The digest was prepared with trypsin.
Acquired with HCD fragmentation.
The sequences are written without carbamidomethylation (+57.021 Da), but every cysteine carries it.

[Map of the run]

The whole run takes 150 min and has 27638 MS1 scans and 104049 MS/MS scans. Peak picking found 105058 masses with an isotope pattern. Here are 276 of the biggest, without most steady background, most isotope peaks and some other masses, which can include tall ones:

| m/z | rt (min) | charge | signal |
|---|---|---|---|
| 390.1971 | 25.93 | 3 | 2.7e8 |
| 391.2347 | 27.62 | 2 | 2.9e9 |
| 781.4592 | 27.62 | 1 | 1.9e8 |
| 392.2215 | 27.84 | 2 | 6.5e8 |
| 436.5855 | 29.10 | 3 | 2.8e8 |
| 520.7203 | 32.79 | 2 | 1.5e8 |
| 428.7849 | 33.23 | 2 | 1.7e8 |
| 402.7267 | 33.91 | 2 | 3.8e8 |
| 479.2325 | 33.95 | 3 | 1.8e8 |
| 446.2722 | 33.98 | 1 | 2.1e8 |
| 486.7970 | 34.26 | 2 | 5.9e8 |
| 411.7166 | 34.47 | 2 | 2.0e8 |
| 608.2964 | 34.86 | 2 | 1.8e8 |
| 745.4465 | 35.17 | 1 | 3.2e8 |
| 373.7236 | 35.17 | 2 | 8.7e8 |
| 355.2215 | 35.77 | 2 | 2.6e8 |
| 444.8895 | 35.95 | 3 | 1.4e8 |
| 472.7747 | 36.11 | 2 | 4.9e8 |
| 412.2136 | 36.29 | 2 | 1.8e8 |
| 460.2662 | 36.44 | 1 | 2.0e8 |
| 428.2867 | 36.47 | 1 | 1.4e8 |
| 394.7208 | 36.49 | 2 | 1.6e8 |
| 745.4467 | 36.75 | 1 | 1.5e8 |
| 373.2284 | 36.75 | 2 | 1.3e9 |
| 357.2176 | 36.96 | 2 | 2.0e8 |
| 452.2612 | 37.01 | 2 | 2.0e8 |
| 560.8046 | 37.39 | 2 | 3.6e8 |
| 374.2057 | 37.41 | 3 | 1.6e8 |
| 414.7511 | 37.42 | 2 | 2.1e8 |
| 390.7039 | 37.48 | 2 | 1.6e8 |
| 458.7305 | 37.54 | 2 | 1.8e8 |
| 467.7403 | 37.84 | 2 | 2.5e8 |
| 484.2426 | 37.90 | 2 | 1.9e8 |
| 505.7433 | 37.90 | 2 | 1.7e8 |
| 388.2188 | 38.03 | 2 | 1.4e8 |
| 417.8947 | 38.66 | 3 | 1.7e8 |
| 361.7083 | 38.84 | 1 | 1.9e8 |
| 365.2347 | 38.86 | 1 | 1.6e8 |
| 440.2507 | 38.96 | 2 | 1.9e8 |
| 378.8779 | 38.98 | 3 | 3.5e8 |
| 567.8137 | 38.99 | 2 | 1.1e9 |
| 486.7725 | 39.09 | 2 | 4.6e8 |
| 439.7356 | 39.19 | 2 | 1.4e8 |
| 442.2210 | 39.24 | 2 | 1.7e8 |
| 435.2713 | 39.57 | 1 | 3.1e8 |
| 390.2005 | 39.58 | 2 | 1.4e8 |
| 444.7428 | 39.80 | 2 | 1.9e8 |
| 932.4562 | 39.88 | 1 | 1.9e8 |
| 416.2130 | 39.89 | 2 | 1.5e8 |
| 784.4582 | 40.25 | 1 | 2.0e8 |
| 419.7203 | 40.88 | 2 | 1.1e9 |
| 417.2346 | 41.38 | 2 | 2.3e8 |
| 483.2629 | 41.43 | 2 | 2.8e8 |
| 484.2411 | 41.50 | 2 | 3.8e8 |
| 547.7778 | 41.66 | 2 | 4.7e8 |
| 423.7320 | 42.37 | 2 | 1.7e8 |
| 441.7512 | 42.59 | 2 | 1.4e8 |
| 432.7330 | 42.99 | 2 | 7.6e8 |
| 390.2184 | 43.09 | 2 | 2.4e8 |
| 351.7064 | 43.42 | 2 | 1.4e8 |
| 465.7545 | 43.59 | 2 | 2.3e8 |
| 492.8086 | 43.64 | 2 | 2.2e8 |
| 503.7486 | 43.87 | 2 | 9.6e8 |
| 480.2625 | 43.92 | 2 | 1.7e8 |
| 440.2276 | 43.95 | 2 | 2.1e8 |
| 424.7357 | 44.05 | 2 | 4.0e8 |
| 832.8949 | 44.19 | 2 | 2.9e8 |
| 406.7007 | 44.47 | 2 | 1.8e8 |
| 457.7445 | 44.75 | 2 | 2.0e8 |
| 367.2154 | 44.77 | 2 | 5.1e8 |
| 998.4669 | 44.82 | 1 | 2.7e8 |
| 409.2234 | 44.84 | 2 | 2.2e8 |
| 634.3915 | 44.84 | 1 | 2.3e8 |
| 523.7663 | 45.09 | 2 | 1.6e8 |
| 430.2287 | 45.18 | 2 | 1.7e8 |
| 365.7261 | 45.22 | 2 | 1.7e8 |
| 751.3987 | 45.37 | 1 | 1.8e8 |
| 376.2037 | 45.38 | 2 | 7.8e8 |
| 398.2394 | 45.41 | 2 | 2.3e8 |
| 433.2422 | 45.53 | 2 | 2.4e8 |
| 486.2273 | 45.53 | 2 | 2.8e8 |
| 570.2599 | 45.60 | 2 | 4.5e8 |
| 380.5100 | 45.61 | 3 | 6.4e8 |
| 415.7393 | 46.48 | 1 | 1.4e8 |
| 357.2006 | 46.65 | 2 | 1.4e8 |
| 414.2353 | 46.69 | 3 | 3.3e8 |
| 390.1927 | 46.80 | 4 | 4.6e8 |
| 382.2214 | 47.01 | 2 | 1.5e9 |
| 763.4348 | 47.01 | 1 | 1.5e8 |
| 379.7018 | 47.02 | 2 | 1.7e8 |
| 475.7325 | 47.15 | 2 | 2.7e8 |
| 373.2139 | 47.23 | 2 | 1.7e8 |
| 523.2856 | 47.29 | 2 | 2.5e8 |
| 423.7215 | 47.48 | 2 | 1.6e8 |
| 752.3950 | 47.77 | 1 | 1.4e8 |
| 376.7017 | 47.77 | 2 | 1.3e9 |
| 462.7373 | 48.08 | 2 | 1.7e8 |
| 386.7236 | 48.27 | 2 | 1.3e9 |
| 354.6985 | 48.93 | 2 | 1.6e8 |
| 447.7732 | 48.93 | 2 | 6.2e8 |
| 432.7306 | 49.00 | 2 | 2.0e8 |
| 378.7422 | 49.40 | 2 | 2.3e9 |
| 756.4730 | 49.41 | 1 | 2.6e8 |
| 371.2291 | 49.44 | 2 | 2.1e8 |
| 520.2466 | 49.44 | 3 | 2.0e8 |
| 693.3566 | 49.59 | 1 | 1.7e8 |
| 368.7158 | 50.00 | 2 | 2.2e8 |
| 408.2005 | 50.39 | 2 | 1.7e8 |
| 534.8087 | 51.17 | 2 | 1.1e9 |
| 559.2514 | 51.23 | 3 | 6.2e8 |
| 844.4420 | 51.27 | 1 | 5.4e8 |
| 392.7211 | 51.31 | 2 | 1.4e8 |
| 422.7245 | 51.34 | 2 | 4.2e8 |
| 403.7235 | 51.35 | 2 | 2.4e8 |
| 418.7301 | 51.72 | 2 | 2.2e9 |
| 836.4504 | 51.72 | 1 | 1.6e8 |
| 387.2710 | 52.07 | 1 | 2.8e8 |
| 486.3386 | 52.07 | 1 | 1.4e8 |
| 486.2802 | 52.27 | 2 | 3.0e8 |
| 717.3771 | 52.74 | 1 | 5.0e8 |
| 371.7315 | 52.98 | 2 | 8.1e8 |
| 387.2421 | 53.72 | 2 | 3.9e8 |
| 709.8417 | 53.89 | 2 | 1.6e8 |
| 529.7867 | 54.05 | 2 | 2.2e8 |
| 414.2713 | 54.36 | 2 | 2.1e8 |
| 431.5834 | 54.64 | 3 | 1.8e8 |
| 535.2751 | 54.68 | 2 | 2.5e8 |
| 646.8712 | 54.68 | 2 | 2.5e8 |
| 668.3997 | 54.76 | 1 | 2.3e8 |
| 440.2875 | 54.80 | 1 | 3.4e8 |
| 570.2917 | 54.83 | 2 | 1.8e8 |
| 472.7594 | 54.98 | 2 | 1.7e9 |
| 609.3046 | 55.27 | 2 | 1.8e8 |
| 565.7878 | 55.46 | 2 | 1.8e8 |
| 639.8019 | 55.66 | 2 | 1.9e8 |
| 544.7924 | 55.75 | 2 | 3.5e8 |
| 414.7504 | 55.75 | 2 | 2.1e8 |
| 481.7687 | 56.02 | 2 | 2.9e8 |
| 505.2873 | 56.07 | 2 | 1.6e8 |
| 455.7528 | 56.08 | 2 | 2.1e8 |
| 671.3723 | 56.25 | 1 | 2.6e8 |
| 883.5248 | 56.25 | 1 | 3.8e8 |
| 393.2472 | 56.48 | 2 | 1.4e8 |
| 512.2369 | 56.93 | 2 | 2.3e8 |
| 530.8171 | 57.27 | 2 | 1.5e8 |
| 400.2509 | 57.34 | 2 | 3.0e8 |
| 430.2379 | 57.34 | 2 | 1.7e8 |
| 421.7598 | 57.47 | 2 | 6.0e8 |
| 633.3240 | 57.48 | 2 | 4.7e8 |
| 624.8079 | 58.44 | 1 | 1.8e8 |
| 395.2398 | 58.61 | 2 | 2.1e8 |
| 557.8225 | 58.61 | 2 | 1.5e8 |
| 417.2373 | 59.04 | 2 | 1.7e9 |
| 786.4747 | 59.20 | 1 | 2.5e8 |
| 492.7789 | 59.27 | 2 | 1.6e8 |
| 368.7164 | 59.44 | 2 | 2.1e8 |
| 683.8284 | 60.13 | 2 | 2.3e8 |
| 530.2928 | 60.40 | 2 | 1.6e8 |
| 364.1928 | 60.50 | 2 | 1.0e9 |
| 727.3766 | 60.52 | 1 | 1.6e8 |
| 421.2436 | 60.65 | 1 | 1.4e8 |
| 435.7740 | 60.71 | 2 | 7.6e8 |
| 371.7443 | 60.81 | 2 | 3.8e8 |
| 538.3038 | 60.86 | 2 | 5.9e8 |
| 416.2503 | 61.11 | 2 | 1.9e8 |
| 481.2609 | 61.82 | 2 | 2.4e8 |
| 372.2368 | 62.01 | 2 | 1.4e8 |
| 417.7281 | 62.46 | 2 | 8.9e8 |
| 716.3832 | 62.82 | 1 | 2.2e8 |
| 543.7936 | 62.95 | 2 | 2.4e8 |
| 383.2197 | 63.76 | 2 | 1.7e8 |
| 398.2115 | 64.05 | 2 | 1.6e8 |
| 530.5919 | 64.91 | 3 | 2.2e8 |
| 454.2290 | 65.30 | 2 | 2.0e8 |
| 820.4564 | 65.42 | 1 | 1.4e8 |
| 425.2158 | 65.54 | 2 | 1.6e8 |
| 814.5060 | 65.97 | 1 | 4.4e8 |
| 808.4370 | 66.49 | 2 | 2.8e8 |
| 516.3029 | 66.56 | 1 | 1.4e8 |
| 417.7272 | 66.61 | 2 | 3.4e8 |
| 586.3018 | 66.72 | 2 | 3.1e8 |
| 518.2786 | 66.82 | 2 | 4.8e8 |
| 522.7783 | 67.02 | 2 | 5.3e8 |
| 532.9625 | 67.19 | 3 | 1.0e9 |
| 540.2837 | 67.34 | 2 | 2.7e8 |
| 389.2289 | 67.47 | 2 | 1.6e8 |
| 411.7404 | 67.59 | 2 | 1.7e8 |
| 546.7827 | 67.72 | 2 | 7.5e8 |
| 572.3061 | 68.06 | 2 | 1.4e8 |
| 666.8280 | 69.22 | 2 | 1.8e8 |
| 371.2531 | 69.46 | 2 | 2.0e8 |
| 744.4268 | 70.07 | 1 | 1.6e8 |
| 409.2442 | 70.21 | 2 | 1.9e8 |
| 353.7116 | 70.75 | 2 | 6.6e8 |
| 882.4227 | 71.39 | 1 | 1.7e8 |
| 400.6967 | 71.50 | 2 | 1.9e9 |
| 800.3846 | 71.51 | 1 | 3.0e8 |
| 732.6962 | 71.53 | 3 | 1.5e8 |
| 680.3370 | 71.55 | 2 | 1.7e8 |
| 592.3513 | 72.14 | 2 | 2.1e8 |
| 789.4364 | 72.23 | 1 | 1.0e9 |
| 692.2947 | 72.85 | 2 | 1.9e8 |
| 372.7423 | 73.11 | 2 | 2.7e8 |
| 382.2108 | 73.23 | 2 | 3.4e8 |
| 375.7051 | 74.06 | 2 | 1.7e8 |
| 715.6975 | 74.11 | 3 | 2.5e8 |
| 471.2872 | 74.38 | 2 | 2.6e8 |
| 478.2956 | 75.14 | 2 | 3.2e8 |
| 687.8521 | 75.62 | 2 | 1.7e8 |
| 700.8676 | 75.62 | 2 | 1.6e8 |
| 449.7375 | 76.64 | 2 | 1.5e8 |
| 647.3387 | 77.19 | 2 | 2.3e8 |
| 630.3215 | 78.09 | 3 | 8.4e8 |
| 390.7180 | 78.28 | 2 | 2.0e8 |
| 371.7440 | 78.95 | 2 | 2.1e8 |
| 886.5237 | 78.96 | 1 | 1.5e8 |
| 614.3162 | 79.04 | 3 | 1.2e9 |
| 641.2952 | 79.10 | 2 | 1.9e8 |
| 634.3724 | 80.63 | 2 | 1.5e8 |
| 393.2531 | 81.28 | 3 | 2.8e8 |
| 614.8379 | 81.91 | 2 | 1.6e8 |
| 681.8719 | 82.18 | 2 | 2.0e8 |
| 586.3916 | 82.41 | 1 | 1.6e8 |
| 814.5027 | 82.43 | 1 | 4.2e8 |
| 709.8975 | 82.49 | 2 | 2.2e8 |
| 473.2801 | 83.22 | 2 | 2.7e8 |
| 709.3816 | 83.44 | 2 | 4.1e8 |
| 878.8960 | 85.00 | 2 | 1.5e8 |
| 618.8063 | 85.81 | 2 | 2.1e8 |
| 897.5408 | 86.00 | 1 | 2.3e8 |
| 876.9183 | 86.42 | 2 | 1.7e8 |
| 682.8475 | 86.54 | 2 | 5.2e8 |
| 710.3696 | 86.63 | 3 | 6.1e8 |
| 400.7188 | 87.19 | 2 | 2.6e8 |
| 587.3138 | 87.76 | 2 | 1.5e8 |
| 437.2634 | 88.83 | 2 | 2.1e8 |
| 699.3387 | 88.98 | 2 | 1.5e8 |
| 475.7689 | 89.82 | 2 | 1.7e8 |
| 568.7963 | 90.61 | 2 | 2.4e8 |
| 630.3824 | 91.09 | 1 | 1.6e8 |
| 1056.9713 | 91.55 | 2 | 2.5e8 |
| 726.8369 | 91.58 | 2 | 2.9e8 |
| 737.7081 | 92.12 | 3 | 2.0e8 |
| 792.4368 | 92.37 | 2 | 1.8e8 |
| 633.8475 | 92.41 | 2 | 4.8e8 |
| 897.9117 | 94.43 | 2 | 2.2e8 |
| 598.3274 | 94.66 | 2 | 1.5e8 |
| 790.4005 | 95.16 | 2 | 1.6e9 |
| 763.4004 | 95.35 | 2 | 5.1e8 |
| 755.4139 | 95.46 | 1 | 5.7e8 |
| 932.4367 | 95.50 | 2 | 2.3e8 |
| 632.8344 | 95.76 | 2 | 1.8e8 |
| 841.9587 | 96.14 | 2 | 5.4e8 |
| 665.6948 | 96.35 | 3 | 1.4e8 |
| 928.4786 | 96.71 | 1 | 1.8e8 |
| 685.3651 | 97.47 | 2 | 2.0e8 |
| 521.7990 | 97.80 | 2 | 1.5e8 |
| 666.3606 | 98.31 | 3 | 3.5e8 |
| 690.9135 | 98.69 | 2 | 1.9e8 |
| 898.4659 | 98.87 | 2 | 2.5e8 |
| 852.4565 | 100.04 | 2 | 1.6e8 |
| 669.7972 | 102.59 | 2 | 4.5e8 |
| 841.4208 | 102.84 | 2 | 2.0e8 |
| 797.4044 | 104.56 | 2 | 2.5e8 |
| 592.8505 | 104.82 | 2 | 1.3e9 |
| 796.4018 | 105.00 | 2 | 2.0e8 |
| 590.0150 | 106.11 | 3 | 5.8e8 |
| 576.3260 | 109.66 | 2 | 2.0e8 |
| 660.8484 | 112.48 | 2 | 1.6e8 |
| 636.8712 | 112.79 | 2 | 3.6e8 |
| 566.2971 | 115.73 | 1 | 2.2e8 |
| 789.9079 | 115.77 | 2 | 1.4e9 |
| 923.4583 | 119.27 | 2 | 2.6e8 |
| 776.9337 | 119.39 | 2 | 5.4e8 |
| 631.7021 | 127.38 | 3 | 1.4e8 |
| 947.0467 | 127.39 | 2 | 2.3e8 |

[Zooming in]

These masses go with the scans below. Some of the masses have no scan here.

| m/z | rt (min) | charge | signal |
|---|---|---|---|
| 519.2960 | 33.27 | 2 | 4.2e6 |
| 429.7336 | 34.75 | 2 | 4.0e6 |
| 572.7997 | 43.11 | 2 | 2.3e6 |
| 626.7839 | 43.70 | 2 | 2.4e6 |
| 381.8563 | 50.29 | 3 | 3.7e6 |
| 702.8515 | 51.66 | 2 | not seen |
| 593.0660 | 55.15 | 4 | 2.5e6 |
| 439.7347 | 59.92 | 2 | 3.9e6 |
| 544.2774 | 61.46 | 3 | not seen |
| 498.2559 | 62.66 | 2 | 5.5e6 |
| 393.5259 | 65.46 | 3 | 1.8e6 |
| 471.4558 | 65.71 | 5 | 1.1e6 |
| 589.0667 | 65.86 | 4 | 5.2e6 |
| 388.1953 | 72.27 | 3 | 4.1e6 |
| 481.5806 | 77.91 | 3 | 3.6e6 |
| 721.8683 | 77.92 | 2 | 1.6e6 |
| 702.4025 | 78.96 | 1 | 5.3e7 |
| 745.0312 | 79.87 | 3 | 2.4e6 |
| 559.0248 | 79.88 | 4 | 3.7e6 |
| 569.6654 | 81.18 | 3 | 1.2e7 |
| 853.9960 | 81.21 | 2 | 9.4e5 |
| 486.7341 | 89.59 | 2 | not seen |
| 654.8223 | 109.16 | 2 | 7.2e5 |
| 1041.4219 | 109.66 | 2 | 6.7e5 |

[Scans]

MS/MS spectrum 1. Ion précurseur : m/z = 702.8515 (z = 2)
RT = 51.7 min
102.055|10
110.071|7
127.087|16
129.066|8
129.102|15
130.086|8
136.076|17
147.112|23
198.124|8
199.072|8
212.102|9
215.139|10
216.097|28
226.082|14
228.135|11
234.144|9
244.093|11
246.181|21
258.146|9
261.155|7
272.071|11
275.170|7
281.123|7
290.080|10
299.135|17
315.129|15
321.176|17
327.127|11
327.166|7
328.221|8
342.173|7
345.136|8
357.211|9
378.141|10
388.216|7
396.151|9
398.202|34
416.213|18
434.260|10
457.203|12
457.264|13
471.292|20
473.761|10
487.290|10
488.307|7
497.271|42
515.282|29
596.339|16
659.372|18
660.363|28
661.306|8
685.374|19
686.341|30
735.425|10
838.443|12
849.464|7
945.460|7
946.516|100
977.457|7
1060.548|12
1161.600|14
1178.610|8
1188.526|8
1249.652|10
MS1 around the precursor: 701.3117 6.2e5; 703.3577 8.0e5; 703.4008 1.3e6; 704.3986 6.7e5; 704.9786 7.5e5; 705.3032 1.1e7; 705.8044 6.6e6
Leading candidate: ENTNPNSTLLSSK [very strong, 99%]
Annotation: y9 at 946.516, a2 at 216.097, y1 at 147.112, int. NSTL at 416.213, y3 at 321.176, int. PNS at 299.135, y1-H2O at 129.102, b2-H2O at 226.082, y11 at 1161.600, y10 at 1060.548, b2 at 244.093, b3-H2O at 327.127, y9++ at 473.761, y7 at 735.425, a1 at 102.055, y4 at 434.260, y2 at 234.144, y1-NH3 at 130.086, b3 at 345.136, int. TLL at 328.221, int. PNS-H2O at 281.123, y8 at 849.464

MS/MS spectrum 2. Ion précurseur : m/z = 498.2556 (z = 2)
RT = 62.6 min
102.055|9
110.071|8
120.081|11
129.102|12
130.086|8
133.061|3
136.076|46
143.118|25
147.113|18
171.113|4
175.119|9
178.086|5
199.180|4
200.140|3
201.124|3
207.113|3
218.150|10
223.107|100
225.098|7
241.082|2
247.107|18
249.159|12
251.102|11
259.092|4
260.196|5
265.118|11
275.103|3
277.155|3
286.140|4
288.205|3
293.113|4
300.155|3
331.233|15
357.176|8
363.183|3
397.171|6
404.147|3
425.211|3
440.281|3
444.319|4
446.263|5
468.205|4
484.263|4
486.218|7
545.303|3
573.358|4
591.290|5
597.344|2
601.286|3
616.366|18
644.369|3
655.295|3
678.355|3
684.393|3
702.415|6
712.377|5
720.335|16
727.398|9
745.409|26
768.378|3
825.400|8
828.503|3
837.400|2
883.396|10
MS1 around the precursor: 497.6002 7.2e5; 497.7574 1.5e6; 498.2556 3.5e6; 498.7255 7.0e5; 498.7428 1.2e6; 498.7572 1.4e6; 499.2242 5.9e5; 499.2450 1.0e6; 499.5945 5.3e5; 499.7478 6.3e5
Leading candidate: SYEGIDAIK [very strong, 99%]
Annotation: a2 at 223.107, immonium Y at 136.076, y7 at 745.409, int. GI-CO at 143.118, y6 at 616.366, y1 at 147.113, y3 at 331.233, y1-H2O at 129.102, b2 at 251.102, int. YE-CO at 265.118, y7-H2O at 727.398, immonium E at 102.055, y1-NH3 at 130.086, int. GIDA at 357.176, y4 at 446.263, y2 at 260.196, int. GID at 286.140, int. YE at 293.113, int. GI at 171.113, int. YE-H2O at 275.103, int. EGI at 300.155

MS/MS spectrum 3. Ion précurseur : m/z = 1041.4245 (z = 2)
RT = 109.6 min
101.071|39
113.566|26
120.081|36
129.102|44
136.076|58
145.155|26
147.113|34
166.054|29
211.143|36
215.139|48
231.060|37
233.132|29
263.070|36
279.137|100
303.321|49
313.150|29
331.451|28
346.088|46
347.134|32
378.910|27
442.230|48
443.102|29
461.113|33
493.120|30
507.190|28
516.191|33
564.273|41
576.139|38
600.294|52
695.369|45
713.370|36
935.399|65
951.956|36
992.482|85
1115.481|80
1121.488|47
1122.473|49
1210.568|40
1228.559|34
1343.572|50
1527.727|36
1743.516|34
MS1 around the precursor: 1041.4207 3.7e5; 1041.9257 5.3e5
Leading candidate: APGSSLSIGDDDIDDDDDM[+15.9949]I [strong, 90%]
Annotation: y2 at 279.137, b12 at 1115.481, b7 at 600.294, b14 at 1343.572, y2-CH4SO at 215.139, int. DDD at 346.088, b8-H2O at 695.369, b13-H2O at 1210.568, b8 at 713.370, b13 at 1228.559, int. DDDD at 461.113, int. DDDM[+15.9949] at 493.120, b4 at 313.150

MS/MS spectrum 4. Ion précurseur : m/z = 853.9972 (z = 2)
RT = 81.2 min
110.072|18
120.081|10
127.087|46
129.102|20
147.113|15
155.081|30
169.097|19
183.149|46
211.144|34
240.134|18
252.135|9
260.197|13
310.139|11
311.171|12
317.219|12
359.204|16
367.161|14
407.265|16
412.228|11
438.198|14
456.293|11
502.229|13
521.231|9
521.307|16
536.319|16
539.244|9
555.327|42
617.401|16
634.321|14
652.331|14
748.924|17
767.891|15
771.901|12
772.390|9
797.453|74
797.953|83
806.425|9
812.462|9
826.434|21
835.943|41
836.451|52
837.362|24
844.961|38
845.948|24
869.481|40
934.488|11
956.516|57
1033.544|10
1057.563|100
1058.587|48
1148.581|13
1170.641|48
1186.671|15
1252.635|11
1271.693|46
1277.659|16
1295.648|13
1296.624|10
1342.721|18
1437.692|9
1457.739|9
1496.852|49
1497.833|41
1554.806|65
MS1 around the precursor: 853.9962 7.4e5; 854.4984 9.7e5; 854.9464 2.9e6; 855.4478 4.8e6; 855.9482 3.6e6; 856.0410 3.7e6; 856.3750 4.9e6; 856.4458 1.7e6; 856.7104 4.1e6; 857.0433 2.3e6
Leading candidate: LPPNVKPNETPIFLK [very strong, 99%]
Annotation: y14++ iso1 at 797.953, y14++ at 797.453, y13 at 1496.852, y9 at 1058.587, a2 at 183.149, b2 at 211.144, y1-H2O at 129.102, y13++ at 748.924, b5 at 521.307, y3 at 407.265, y5 at 617.401, int. PPNVK at 536.319, y1 at 147.113, int. PNETPI at 652.331, y2 at 260.197, int. PNV at 311.171, immonium F at 120.081, int. PNETP at 539.244

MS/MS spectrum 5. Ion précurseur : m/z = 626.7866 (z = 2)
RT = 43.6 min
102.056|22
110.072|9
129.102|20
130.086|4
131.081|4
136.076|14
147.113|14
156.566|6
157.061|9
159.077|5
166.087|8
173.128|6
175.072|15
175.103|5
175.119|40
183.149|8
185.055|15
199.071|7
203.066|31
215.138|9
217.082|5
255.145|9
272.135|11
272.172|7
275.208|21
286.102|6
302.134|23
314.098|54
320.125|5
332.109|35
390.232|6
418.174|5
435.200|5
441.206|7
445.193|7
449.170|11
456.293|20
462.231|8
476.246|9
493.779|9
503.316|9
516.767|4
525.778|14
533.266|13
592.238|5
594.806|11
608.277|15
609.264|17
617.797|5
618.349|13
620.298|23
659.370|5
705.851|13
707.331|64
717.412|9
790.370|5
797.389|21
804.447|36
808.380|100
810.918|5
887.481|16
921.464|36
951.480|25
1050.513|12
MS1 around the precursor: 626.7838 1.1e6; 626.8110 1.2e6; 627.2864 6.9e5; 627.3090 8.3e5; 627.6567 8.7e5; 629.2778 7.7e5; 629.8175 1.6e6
Leading candidate: DSELTSSATADR [very strong, 99%]
Annotation: y8 at 808.380, y7 at 707.331, b3-H2O at 314.098, y1 at 175.119, y9 at 921.464, b3 at 332.109, b2 at 203.066, y6 at 620.298, immonium E at 102.056, a2 at 175.072, b2-H2O at 185.055, y5 at 533.266, y10 at 1050.513, y2-H2O at 272.135, int. LT at 215.138, y4 at 462.231, int. SE-H2O at 199.071, b4 at 445.193, y8-H2O at 790.370, int. SE at 217.082, int. SA at 159.077, int. SA-CO at 131.081

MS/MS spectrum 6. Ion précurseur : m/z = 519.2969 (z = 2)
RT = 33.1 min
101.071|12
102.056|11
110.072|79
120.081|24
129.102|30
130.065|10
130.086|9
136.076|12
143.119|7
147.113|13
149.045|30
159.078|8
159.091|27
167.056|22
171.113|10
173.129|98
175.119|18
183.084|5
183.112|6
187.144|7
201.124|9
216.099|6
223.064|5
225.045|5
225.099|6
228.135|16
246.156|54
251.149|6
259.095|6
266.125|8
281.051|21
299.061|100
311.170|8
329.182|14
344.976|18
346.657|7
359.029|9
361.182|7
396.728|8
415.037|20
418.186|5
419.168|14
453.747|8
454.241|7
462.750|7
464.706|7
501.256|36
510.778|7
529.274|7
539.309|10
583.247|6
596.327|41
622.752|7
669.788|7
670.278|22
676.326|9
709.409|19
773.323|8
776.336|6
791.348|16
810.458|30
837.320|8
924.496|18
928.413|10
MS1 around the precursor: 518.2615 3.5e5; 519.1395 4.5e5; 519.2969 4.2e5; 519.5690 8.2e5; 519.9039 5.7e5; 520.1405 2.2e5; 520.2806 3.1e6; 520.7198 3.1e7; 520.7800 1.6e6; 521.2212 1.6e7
Leading candidate: NTILGHVQR [moderate, 75%]; else something else [very weak, 25%]
Annotation: immonium H at 110.072, y5 at 596.327, y6 at 709.409, y1 at 175.119, b3 at 329.182, immonium Q at 101.071, y4 at 539.309, b3-H2O at 311.170, precursor-NH3++ at 510.778, b2 at 216.099

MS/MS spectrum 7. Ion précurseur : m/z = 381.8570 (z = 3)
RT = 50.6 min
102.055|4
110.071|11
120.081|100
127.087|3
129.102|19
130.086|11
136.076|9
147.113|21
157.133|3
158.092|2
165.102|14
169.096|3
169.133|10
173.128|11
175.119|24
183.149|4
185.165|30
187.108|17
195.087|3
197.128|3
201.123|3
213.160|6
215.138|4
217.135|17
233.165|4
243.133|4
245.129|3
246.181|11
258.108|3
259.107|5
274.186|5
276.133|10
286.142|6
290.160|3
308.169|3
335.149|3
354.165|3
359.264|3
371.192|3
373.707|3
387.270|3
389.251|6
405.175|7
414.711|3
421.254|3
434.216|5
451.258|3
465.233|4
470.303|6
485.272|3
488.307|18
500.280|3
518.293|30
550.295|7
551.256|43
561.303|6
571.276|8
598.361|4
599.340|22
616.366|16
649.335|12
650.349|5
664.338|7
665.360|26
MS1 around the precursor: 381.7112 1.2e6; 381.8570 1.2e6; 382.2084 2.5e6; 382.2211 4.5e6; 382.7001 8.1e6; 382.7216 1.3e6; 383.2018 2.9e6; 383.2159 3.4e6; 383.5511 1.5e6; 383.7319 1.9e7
Leading candidate: DVTGSLHVCR [strong, 90%]
Annotation: y1 at 175.119, a2 at 187.108, immonium H at 110.071, y4 at 571.276, y4++ at 286.142, y3 at 434.216, y8++ at 465.233, y2 at 335.149, y7++ at 414.711, y1-NH3 at 158.092

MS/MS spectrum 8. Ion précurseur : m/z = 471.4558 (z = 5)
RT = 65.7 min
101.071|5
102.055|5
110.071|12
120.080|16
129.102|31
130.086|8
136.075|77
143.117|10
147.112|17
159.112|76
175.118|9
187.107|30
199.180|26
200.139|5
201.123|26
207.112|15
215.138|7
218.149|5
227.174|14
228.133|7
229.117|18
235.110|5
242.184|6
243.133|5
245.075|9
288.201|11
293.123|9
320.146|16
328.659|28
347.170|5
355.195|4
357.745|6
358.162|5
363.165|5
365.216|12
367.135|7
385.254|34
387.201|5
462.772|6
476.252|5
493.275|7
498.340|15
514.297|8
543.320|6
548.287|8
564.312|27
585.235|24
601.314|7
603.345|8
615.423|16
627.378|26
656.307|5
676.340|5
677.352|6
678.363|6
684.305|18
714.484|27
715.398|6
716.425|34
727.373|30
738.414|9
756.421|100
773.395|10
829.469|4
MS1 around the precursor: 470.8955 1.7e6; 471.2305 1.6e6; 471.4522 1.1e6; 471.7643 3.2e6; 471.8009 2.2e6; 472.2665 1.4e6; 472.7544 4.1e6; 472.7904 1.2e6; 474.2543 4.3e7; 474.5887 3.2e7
Leading candidate: VKPTVNQVETHPHLPQMELR [strong, 90%]
Annotation: immonium H at 110.071, y2 at 288.201, y6 at 773.395, y1 at 175.118, y4 at 548.287, immonium Q at 101.071, y6++ at 387.201, immonium E at 102.055, y5 at 676.340

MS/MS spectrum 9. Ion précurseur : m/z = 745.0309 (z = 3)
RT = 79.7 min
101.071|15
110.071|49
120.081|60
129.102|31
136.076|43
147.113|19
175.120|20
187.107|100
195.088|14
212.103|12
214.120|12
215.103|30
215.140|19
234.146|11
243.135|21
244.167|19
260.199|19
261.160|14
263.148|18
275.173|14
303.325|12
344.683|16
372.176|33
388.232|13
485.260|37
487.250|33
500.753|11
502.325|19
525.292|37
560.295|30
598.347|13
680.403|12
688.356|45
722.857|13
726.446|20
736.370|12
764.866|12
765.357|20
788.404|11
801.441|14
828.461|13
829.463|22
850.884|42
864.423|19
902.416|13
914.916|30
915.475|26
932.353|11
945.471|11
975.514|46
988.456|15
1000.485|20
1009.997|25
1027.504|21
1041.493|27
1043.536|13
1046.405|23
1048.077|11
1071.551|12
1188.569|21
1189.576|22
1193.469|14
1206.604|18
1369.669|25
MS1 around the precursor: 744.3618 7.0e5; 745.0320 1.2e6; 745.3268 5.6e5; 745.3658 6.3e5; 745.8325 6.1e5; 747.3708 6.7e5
Leading candidate: DVEGLNHVYYQNLYHNVR [very strong, 99%]
Annotation: a2 at 187.107, immonium H at 110.071, y5 at 688.356, immonium Y at 136.076, y4 at 525.292, b15-NH3++ at 914.916, b2 at 215.103, y7 at 915.475, y10 at 1369.669, y16++ at 1009.997, y9-NH3 at 1189.576, b9 at 1027.504, y1 at 175.120, b7 at 765.357, b8 at 864.423, y4++ at 263.148, y9 at 1206.604, y5++ at 344.683, immonium Q at 101.071, y6 at 801.441, y8 at 1043.536, y3 at 388.232, b13-NH3++ at 764.866, int. NV at 214.120, y15++ at 945.471

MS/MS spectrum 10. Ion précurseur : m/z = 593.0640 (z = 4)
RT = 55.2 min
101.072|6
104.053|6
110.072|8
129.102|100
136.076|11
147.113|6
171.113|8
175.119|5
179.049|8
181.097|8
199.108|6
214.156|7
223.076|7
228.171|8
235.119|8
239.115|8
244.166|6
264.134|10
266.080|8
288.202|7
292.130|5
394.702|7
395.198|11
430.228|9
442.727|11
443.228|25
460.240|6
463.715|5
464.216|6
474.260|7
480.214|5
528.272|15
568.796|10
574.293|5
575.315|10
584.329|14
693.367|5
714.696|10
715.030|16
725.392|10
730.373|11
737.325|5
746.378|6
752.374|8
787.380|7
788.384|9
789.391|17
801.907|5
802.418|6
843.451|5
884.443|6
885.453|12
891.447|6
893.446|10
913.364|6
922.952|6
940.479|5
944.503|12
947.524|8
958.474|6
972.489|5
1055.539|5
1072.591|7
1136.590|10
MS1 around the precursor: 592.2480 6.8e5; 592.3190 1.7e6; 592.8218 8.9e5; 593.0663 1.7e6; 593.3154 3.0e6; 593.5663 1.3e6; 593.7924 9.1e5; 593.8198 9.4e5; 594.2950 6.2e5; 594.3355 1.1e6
Against scan 8, the neutral mass is about 15.98 Da heavier. Recurring here: that scan's y1 and y2. Moved by the same mass, divided by the ion's charge: that scan's y6 to 789.391, y6++ to 395.198.
Leading candidate: VKPTVNQVETHPHLPQM[+15.9949]ELR [strong, 90%]
Annotation: y7-NH3++ at 443.228, y6 at 789.391, y18+++ iso1 at 715.030, y7-NH3 at 885.453, y6++ at 395.198, y18+++ at 714.696, y6-CH4SO at 725.392, y9++ at 568.796, y9 at 1136.590, immonium H at 110.072, b2 at 228.171, y12++ at 752.374, y9-CH4SO at 1072.591, y2 at 288.202, immonium Q at 101.072, y15++ at 922.952, immonium M at 104.053, y1 at 175.119, y16++ at 972.489, y13++ at 801.907

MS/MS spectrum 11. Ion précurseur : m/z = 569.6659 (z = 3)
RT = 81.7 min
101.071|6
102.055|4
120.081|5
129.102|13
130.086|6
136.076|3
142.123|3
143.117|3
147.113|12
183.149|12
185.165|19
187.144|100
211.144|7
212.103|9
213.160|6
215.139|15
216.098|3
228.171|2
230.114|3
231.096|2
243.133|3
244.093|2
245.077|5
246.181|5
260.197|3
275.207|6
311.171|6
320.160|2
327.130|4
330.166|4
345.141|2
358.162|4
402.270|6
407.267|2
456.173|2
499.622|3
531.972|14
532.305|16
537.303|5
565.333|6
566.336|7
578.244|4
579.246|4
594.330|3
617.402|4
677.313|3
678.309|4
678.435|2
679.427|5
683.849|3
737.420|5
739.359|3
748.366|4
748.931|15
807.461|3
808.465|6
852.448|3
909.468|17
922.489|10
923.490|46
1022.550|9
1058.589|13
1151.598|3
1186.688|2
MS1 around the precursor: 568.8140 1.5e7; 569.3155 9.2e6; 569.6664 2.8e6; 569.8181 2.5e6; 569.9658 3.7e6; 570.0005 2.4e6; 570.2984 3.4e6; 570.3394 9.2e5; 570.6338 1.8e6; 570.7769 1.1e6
Same neutral mass as scan 4, at another charge and at about the same time. Recurring here: scan 4's b2, y1, y2, y3, y5, y9 and y13++.
Leading candidate: LPPNVKPNETPIFLK [very strong, 99%]
Annotation: y14+++ iso1 at 532.305, y13++ at 748.931, y14+++ at 531.972, y1-H2O at 129.102, y9 at 1058.589, a2 at 183.149, y1 at 147.113, b2 at 211.144, y1-NH3 at 130.086, immonium F at 120.081, y5 at 617.402, immonium E at 102.055, y2 at 260.197, y13+++ at 499.622, b11++ at 594.330, y3 at 407.267, y10 at 1186.688

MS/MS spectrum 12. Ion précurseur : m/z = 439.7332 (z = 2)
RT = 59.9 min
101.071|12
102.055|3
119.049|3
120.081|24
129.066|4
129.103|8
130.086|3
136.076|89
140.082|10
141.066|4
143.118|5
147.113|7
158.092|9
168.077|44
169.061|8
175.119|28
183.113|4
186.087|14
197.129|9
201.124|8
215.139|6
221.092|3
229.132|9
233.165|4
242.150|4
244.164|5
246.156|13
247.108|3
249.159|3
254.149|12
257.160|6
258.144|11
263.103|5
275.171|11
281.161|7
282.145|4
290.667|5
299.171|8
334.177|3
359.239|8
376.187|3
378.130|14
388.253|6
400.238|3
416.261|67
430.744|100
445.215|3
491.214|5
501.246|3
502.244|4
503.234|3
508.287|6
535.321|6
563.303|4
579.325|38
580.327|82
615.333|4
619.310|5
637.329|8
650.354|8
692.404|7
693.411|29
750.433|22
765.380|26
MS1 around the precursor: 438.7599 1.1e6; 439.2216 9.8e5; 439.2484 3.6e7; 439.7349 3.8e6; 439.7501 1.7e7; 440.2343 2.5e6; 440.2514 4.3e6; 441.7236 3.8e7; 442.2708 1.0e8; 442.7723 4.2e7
Leading candidate: IDDFIQK [strong, 90%]
Annotation: y6 at 765.380, immonium F at 120.081, immonium Q at 101.071, y2 at 275.171, y2-NH3 at 258.144, y5 at 650.354, a2 at 201.124, y1-H2O at 129.103, y1 at 147.113, y3 at 388.253, y4 at 535.321, y2-H2O at 257.160, b4 at 491.214, y1-NH3 at 130.086

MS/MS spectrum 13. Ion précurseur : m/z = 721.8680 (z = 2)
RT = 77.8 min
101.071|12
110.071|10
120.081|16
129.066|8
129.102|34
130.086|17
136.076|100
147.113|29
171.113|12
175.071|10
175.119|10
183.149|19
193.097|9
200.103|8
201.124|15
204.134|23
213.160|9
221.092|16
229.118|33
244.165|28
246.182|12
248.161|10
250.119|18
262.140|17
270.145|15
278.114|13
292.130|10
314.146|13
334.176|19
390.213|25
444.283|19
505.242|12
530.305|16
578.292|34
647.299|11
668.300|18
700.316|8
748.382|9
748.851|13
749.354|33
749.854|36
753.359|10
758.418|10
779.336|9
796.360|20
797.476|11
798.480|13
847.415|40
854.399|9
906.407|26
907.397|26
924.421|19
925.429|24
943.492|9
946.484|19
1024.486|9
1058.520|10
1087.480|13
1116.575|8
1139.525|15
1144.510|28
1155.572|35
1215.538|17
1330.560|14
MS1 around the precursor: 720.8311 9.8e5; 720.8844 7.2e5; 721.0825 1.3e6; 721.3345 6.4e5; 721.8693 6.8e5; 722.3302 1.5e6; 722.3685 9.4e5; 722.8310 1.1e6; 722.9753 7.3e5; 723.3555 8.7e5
Leading candidate: SSLPDNAIDHFVK [very strong, 99%]
Annotation: y10 at 1155.572, y1-H2O at 129.102, y10++ at 578.292, y1 at 147.113, b7-NH3 at 668.300, y1-NH3 at 130.086, immonium F at 120.081, y4 at 530.305, b3-H2O at 270.145, y2 at 246.182, immonium H at 110.071, y9 at 1058.520, y6 at 758.418, b2 at 175.071, y8 at 943.492

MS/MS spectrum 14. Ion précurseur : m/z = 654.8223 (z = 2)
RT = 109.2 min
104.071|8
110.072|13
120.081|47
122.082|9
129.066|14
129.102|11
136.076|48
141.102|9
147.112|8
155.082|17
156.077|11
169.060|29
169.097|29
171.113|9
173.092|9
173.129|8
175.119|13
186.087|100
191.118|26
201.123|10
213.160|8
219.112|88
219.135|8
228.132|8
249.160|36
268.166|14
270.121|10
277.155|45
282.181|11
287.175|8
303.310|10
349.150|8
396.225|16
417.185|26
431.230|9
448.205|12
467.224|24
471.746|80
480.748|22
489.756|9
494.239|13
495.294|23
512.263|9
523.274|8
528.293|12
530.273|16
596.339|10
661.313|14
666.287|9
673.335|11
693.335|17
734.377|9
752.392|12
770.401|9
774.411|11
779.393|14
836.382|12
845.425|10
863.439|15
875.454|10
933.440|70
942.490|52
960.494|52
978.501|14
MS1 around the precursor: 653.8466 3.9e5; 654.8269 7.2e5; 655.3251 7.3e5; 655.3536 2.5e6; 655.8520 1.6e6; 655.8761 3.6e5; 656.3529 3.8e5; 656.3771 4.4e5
Leading candidate: GQYPGLYLFGGH [very strong, 98%]
Annotation: b2 at 186.087, y9 at 960.494, immonium Y at 136.076, immonium F at 120.081, b2-NH3 at 169.060, y4 at 417.185, y9++ at 480.748, y6 at 693.335, y5 at 530.273, y8 at 863.439, int. PGL at 268.166, immonium H at 110.072, y1 at 156.077, y3 at 270.121, int. YPGL at 431.230, b3 at 349.150

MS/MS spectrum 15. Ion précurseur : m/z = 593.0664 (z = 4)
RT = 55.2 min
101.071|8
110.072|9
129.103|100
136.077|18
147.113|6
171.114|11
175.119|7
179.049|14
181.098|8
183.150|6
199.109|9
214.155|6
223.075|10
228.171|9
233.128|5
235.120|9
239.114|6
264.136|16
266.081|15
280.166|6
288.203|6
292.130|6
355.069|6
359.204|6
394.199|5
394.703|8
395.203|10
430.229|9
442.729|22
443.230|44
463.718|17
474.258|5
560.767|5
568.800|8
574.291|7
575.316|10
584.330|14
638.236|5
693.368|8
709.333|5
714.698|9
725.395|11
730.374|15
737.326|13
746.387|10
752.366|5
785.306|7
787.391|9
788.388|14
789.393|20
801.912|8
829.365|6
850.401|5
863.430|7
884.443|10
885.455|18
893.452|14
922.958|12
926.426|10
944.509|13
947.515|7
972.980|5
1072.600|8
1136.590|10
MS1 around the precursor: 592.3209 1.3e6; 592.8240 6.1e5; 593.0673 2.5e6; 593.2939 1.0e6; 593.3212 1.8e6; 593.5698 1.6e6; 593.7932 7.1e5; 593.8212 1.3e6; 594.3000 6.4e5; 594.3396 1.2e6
Same precursor as scan 10 and at about the same time. Shared peaks include scan 10's y2, y6, y6++, y9, y9++, y13++, y15++ and y18+++.
Leading candidate: VKPTVNQVETHPHLPQM[+15.9949]ELR [strong, 90%]
Annotation: y7-NH3++ at 443.230, y6 at 789.393, y7-NH3 at 885.455, y15++ at 922.958, y6-CH4SO at 725.395, y6++ at 395.203, y9 at 1136.590, immonium H at 110.072, y18+++ at 714.698, b2 at 228.171, y9++ at 568.800, y13++ at 801.912, immonium Q at 101.071, y1 at 175.119, y2 at 288.203

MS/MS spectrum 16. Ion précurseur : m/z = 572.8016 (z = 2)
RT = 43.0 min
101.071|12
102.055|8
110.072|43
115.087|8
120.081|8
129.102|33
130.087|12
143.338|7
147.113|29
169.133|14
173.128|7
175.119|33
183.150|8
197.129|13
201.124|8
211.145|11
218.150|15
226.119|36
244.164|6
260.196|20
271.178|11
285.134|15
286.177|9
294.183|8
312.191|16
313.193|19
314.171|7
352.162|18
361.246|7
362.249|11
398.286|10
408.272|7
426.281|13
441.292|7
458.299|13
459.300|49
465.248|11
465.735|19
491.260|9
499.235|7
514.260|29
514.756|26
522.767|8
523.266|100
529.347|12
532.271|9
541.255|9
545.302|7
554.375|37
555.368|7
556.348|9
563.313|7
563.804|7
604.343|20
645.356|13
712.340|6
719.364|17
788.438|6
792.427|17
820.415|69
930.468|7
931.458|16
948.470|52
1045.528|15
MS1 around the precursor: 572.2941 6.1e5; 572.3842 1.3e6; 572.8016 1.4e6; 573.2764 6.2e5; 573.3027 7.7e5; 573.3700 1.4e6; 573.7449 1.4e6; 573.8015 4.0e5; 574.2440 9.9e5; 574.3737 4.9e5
Leading candidate: VPQTDLNTTR [very strong, 99%]
Annotation: y9++ at 523.266, y7 at 820.415, y8 at 948.470, int. PQ at 226.119, y1 at 175.119, y9-H2O++ at 514.260, y9-NH3++ at 514.756, y5 at 604.343, y8-H2O++ at 465.735, y6 at 719.364, y8-NH3 at 931.458, y9 at 1045.528, a2 at 169.133, b2 at 197.129, immonium Q at 101.071, y4 at 491.260, b5 at 541.255, precursor-H2O++ at 563.804, y8-H2O at 930.468

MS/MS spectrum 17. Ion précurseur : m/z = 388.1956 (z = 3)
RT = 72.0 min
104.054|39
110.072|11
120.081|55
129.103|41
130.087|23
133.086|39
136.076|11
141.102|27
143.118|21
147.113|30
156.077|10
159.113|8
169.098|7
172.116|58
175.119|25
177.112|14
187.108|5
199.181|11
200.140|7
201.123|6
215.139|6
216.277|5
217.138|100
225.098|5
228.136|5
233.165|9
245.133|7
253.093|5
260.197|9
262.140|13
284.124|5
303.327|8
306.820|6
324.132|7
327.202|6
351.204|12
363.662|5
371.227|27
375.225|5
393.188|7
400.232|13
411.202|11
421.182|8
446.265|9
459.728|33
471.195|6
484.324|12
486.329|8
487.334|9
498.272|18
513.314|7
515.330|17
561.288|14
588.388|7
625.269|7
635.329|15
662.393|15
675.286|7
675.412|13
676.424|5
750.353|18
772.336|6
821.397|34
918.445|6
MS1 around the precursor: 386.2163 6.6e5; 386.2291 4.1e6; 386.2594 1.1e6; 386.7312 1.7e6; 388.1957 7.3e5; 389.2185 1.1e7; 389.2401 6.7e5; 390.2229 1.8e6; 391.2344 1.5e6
Leading candidate: MLPADHFGFK [very strong, 99%]
Annotation: a2 at 217.138, immonium F at 120.081, y1-H2O at 129.103, immonium M at 104.054, y7 at 821.397, y8++ at 459.728, y1 at 147.113, int. PA-CO at 141.102, y1-NH3 at 130.087, y4 at 498.272, y6 at 750.353, y5 at 635.329, y3 at 351.204, y7++ at 411.202, immonium H at 110.072, int. PADH at 421.182, b2 at 245.133, int. ADH at 324.132, int. PA at 169.098, y8+++ at 306.820, y8 at 918.445, int. DH at 253.093, int. PAD at 284.124, int. DH-CO at 225.098

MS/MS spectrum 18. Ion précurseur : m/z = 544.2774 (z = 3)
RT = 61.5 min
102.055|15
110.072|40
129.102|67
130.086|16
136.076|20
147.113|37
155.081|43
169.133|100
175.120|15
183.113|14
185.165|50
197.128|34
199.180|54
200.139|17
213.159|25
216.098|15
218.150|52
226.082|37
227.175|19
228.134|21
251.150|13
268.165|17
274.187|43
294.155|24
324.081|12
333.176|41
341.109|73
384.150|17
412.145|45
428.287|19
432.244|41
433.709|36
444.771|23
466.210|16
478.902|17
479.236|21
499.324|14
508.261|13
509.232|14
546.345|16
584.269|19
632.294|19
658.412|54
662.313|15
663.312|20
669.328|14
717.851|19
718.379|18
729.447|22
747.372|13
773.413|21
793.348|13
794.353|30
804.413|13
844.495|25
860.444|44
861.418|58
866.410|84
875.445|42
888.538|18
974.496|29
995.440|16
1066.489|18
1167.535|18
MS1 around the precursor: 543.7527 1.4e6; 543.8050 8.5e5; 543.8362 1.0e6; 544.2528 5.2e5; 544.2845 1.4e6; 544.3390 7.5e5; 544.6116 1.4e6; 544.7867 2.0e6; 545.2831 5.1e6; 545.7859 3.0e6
Leading candidate: PVPGITAEPHDDNLR [very strong, 99%]
Annotation: a2 at 169.133, y7 at 866.410, immonium H at 110.072, y7++ at 433.709, b2 at 197.128, y13+++ iso1 at 479.236, b13-H2O++ at 663.312, y5 at 632.294, y10++ at 584.269, y13++ at 717.851, y9 at 1066.489, y10 at 1167.535, int. PGI at 268.165, y13+++ at 478.902, y1 at 175.120, immonium E at 102.055, y12++ at 669.328

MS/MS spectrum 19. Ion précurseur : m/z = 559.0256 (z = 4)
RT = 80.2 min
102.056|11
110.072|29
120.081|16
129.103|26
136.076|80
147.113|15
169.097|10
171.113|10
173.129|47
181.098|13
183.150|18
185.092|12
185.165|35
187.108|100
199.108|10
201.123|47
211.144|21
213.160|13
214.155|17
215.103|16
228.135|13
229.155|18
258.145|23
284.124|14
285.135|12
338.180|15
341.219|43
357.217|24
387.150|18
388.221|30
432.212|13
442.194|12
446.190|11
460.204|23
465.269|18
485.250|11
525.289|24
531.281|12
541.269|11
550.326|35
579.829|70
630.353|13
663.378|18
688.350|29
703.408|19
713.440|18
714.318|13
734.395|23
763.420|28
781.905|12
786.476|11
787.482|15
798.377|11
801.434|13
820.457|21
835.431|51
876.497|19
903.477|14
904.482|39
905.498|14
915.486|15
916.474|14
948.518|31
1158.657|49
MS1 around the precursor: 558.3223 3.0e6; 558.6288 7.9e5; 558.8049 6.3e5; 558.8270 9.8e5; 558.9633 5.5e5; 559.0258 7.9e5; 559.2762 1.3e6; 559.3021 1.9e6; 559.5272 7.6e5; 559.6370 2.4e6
Same neutral mass as scan 9, at another charge. Shared peaks include that scan's b2, y4, y5, y6 and y7.
Leading candidate: DVEGLNHVYYQNLYHNVR [strong, 90%]
Annotation: a2 at 187.108, immonium Y at 136.076, immonium H at 110.072, y5 at 688.350, y4 at 525.289, b2 at 215.103, y7 at 915.486, y6 at 801.434, immonium E at 102.056

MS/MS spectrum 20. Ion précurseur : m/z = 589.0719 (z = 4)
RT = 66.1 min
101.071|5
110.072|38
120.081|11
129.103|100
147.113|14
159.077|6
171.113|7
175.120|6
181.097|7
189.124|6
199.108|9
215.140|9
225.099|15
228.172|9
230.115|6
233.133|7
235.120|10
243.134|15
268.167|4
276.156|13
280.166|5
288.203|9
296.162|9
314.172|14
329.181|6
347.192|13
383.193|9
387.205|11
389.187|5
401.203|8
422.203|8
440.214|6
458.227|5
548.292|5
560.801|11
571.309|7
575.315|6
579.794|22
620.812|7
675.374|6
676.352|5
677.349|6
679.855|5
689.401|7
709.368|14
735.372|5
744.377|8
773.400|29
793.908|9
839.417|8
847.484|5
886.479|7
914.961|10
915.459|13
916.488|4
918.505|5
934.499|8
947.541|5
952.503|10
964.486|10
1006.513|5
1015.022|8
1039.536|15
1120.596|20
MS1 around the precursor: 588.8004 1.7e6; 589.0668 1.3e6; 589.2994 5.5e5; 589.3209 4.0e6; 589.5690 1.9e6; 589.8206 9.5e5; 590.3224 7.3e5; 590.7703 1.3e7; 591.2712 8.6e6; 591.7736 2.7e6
The same neutral mass as scan 8, in a different charge state and at about the same time. The peaks in common include that scan's y1, y2, y4, y5, y6 and y6++.
Leading candidate: VKPTVNQVETHPHLPQMELR [strong, 90%]
Annotation: immonium H at 110.072, y6 at 773.400, y9 at 1120.596, y18+++ at 709.368, y15++ iso1 at 915.459, y9++ at 560.801, y6++ at 387.205, y15++ at 914.961, y16++ at 964.486, b2 at 228.172, y2 at 288.203, y13++ at 793.908, y12++ at 744.377, y17++ at 1015.022, y10-NH3++ at 620.812, y7 at 886.479, y1 at 175.120, int. QVET at 458.227, y4 at 548.292, immonium Q at 101.071, y8-NH3 at 1006.513, y5 at 676.352, y11++ at 679.855, y12-H2O++ at 735.372

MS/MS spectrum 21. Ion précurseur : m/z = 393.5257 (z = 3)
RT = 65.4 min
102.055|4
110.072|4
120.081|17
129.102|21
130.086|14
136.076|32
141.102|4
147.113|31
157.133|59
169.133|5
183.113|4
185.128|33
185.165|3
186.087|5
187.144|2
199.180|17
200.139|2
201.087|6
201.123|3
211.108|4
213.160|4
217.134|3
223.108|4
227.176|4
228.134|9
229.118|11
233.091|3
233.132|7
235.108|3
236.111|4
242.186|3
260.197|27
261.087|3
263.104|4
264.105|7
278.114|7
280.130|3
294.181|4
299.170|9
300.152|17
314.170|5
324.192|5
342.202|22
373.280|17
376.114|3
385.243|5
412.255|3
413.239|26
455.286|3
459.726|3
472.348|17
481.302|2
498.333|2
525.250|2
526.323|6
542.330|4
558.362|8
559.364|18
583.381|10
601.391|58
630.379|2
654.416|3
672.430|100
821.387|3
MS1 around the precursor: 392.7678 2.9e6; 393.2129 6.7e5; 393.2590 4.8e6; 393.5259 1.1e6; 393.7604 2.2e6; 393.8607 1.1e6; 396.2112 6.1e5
Leading candidate: M[+15.9949]LPADHFGFK [weak, 45%]; else something else [weak, 55%]
Annotation: y1 at 147.113, y1-H2O at 129.102, immonium F at 120.081, y1-NH3 at 130.086, a2 at 233.132, y2 at 294.181, immonium H at 110.072, y7 at 821.387, y8++ at 459.726

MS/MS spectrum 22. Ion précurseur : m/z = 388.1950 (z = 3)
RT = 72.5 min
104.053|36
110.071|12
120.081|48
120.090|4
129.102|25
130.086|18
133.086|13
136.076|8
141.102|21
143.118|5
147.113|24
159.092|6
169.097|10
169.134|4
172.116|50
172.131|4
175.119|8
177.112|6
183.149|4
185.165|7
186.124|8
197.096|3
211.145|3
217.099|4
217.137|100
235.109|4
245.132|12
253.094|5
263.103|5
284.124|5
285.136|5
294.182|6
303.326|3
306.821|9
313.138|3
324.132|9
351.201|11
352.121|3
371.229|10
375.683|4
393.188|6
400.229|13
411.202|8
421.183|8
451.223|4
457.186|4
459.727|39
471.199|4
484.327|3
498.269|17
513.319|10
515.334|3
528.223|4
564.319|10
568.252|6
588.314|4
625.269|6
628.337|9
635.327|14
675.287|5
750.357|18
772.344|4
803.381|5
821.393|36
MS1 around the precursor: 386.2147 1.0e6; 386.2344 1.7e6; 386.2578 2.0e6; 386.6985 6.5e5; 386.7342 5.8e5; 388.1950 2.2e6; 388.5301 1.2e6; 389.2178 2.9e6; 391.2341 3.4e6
Same precursor as scan 17. Shared peaks include scan 17's y3, y4, y5, y6, y7, y7++, y8++ and y8+++.
Leading candidate: MLPADHFGFK [very strong, 99%]
Annotation: a2 at 217.137, immonium F at 120.081, y8++ at 459.727, immonium M at 104.053, y7 at 821.393, y1-H2O at 129.102, y1 at 147.113, int. PA-CO at 141.102, y1-NH3 at 130.086, y6 at 750.357, y4 at 498.269, y5 at 635.327, b2 at 245.132, immonium H at 110.071, y3 at 351.201, int. PA at 169.097, int. ADH at 324.132, y8+++ at 306.821, int. PADH at 421.183, y7++ at 411.202, int. PADHFG at 625.269, y2 at 294.182, int. PADHF at 568.252, int. PAD at 284.124, int. DH at 253.094, y7-H2O at 803.381, int. HF at 285.136, int. LP-CO at 183.149, int. ADHF at 471.199, y6++ at 375.683, int. DHFG at 457.186, y8-NH3++ at 451.223, int. LP at 211.145

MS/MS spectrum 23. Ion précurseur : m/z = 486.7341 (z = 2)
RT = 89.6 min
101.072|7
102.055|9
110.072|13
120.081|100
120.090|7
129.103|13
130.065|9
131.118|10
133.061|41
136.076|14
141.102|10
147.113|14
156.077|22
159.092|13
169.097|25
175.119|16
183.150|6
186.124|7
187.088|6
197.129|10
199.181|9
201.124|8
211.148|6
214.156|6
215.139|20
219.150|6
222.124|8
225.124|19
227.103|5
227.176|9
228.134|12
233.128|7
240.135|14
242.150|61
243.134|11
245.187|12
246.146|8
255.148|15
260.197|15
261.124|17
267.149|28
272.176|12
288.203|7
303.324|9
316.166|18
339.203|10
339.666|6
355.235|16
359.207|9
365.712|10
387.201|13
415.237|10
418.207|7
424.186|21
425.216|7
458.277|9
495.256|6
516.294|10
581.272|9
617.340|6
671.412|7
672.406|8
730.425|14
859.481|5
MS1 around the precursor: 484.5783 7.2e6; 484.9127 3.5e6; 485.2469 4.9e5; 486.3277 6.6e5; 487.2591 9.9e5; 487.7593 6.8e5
Leading candidate: unknown

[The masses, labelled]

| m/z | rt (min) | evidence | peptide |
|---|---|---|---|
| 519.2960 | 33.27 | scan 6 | NTILGHVQR (uncertain) |
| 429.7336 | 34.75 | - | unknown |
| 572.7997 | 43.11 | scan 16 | VPQTDLNTTR |
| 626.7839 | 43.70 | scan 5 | DSELTSSATADR |
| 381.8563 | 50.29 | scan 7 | DVTGSLHVCR |
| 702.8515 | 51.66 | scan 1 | ENTNPNSTLLSSK |
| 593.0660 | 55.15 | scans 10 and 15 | VKPTVNQVETHPHLPQM[+15.9949]ELR |
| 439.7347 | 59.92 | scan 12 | IDDFIQK |
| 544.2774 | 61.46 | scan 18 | PVPGITAEPHDDNLR |
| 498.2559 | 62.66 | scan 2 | SYEGIDAIK |
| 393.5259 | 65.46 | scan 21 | M[+15.9949]LPADHFGFK (only a guess) |
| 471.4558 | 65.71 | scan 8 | VKPTVNQVETHPHLPQMELR |
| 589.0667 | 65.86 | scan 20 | VKPTVNQVETHPHLPQMELR |
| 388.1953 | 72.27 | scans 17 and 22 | MLPADHFGFK |
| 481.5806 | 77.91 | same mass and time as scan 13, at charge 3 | SSLPDNAIDHFVK |
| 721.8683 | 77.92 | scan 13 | SSLPDNAIDHFVK |
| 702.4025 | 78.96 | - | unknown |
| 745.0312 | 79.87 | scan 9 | DVEGLNHVYYQNLYHNVR |
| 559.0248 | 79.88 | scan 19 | DVEGLNHVYYQNLYHNVR |
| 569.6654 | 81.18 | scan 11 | LPPNVKPNETPIFLK |
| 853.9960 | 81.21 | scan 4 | LPPNVKPNETPIFLK |
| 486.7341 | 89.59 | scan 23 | unknown |
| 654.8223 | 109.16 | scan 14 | GQYPGLYLFGGH |
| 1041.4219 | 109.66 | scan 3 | APGSSLSIGDDDIDDDDDM[+15.9949]I |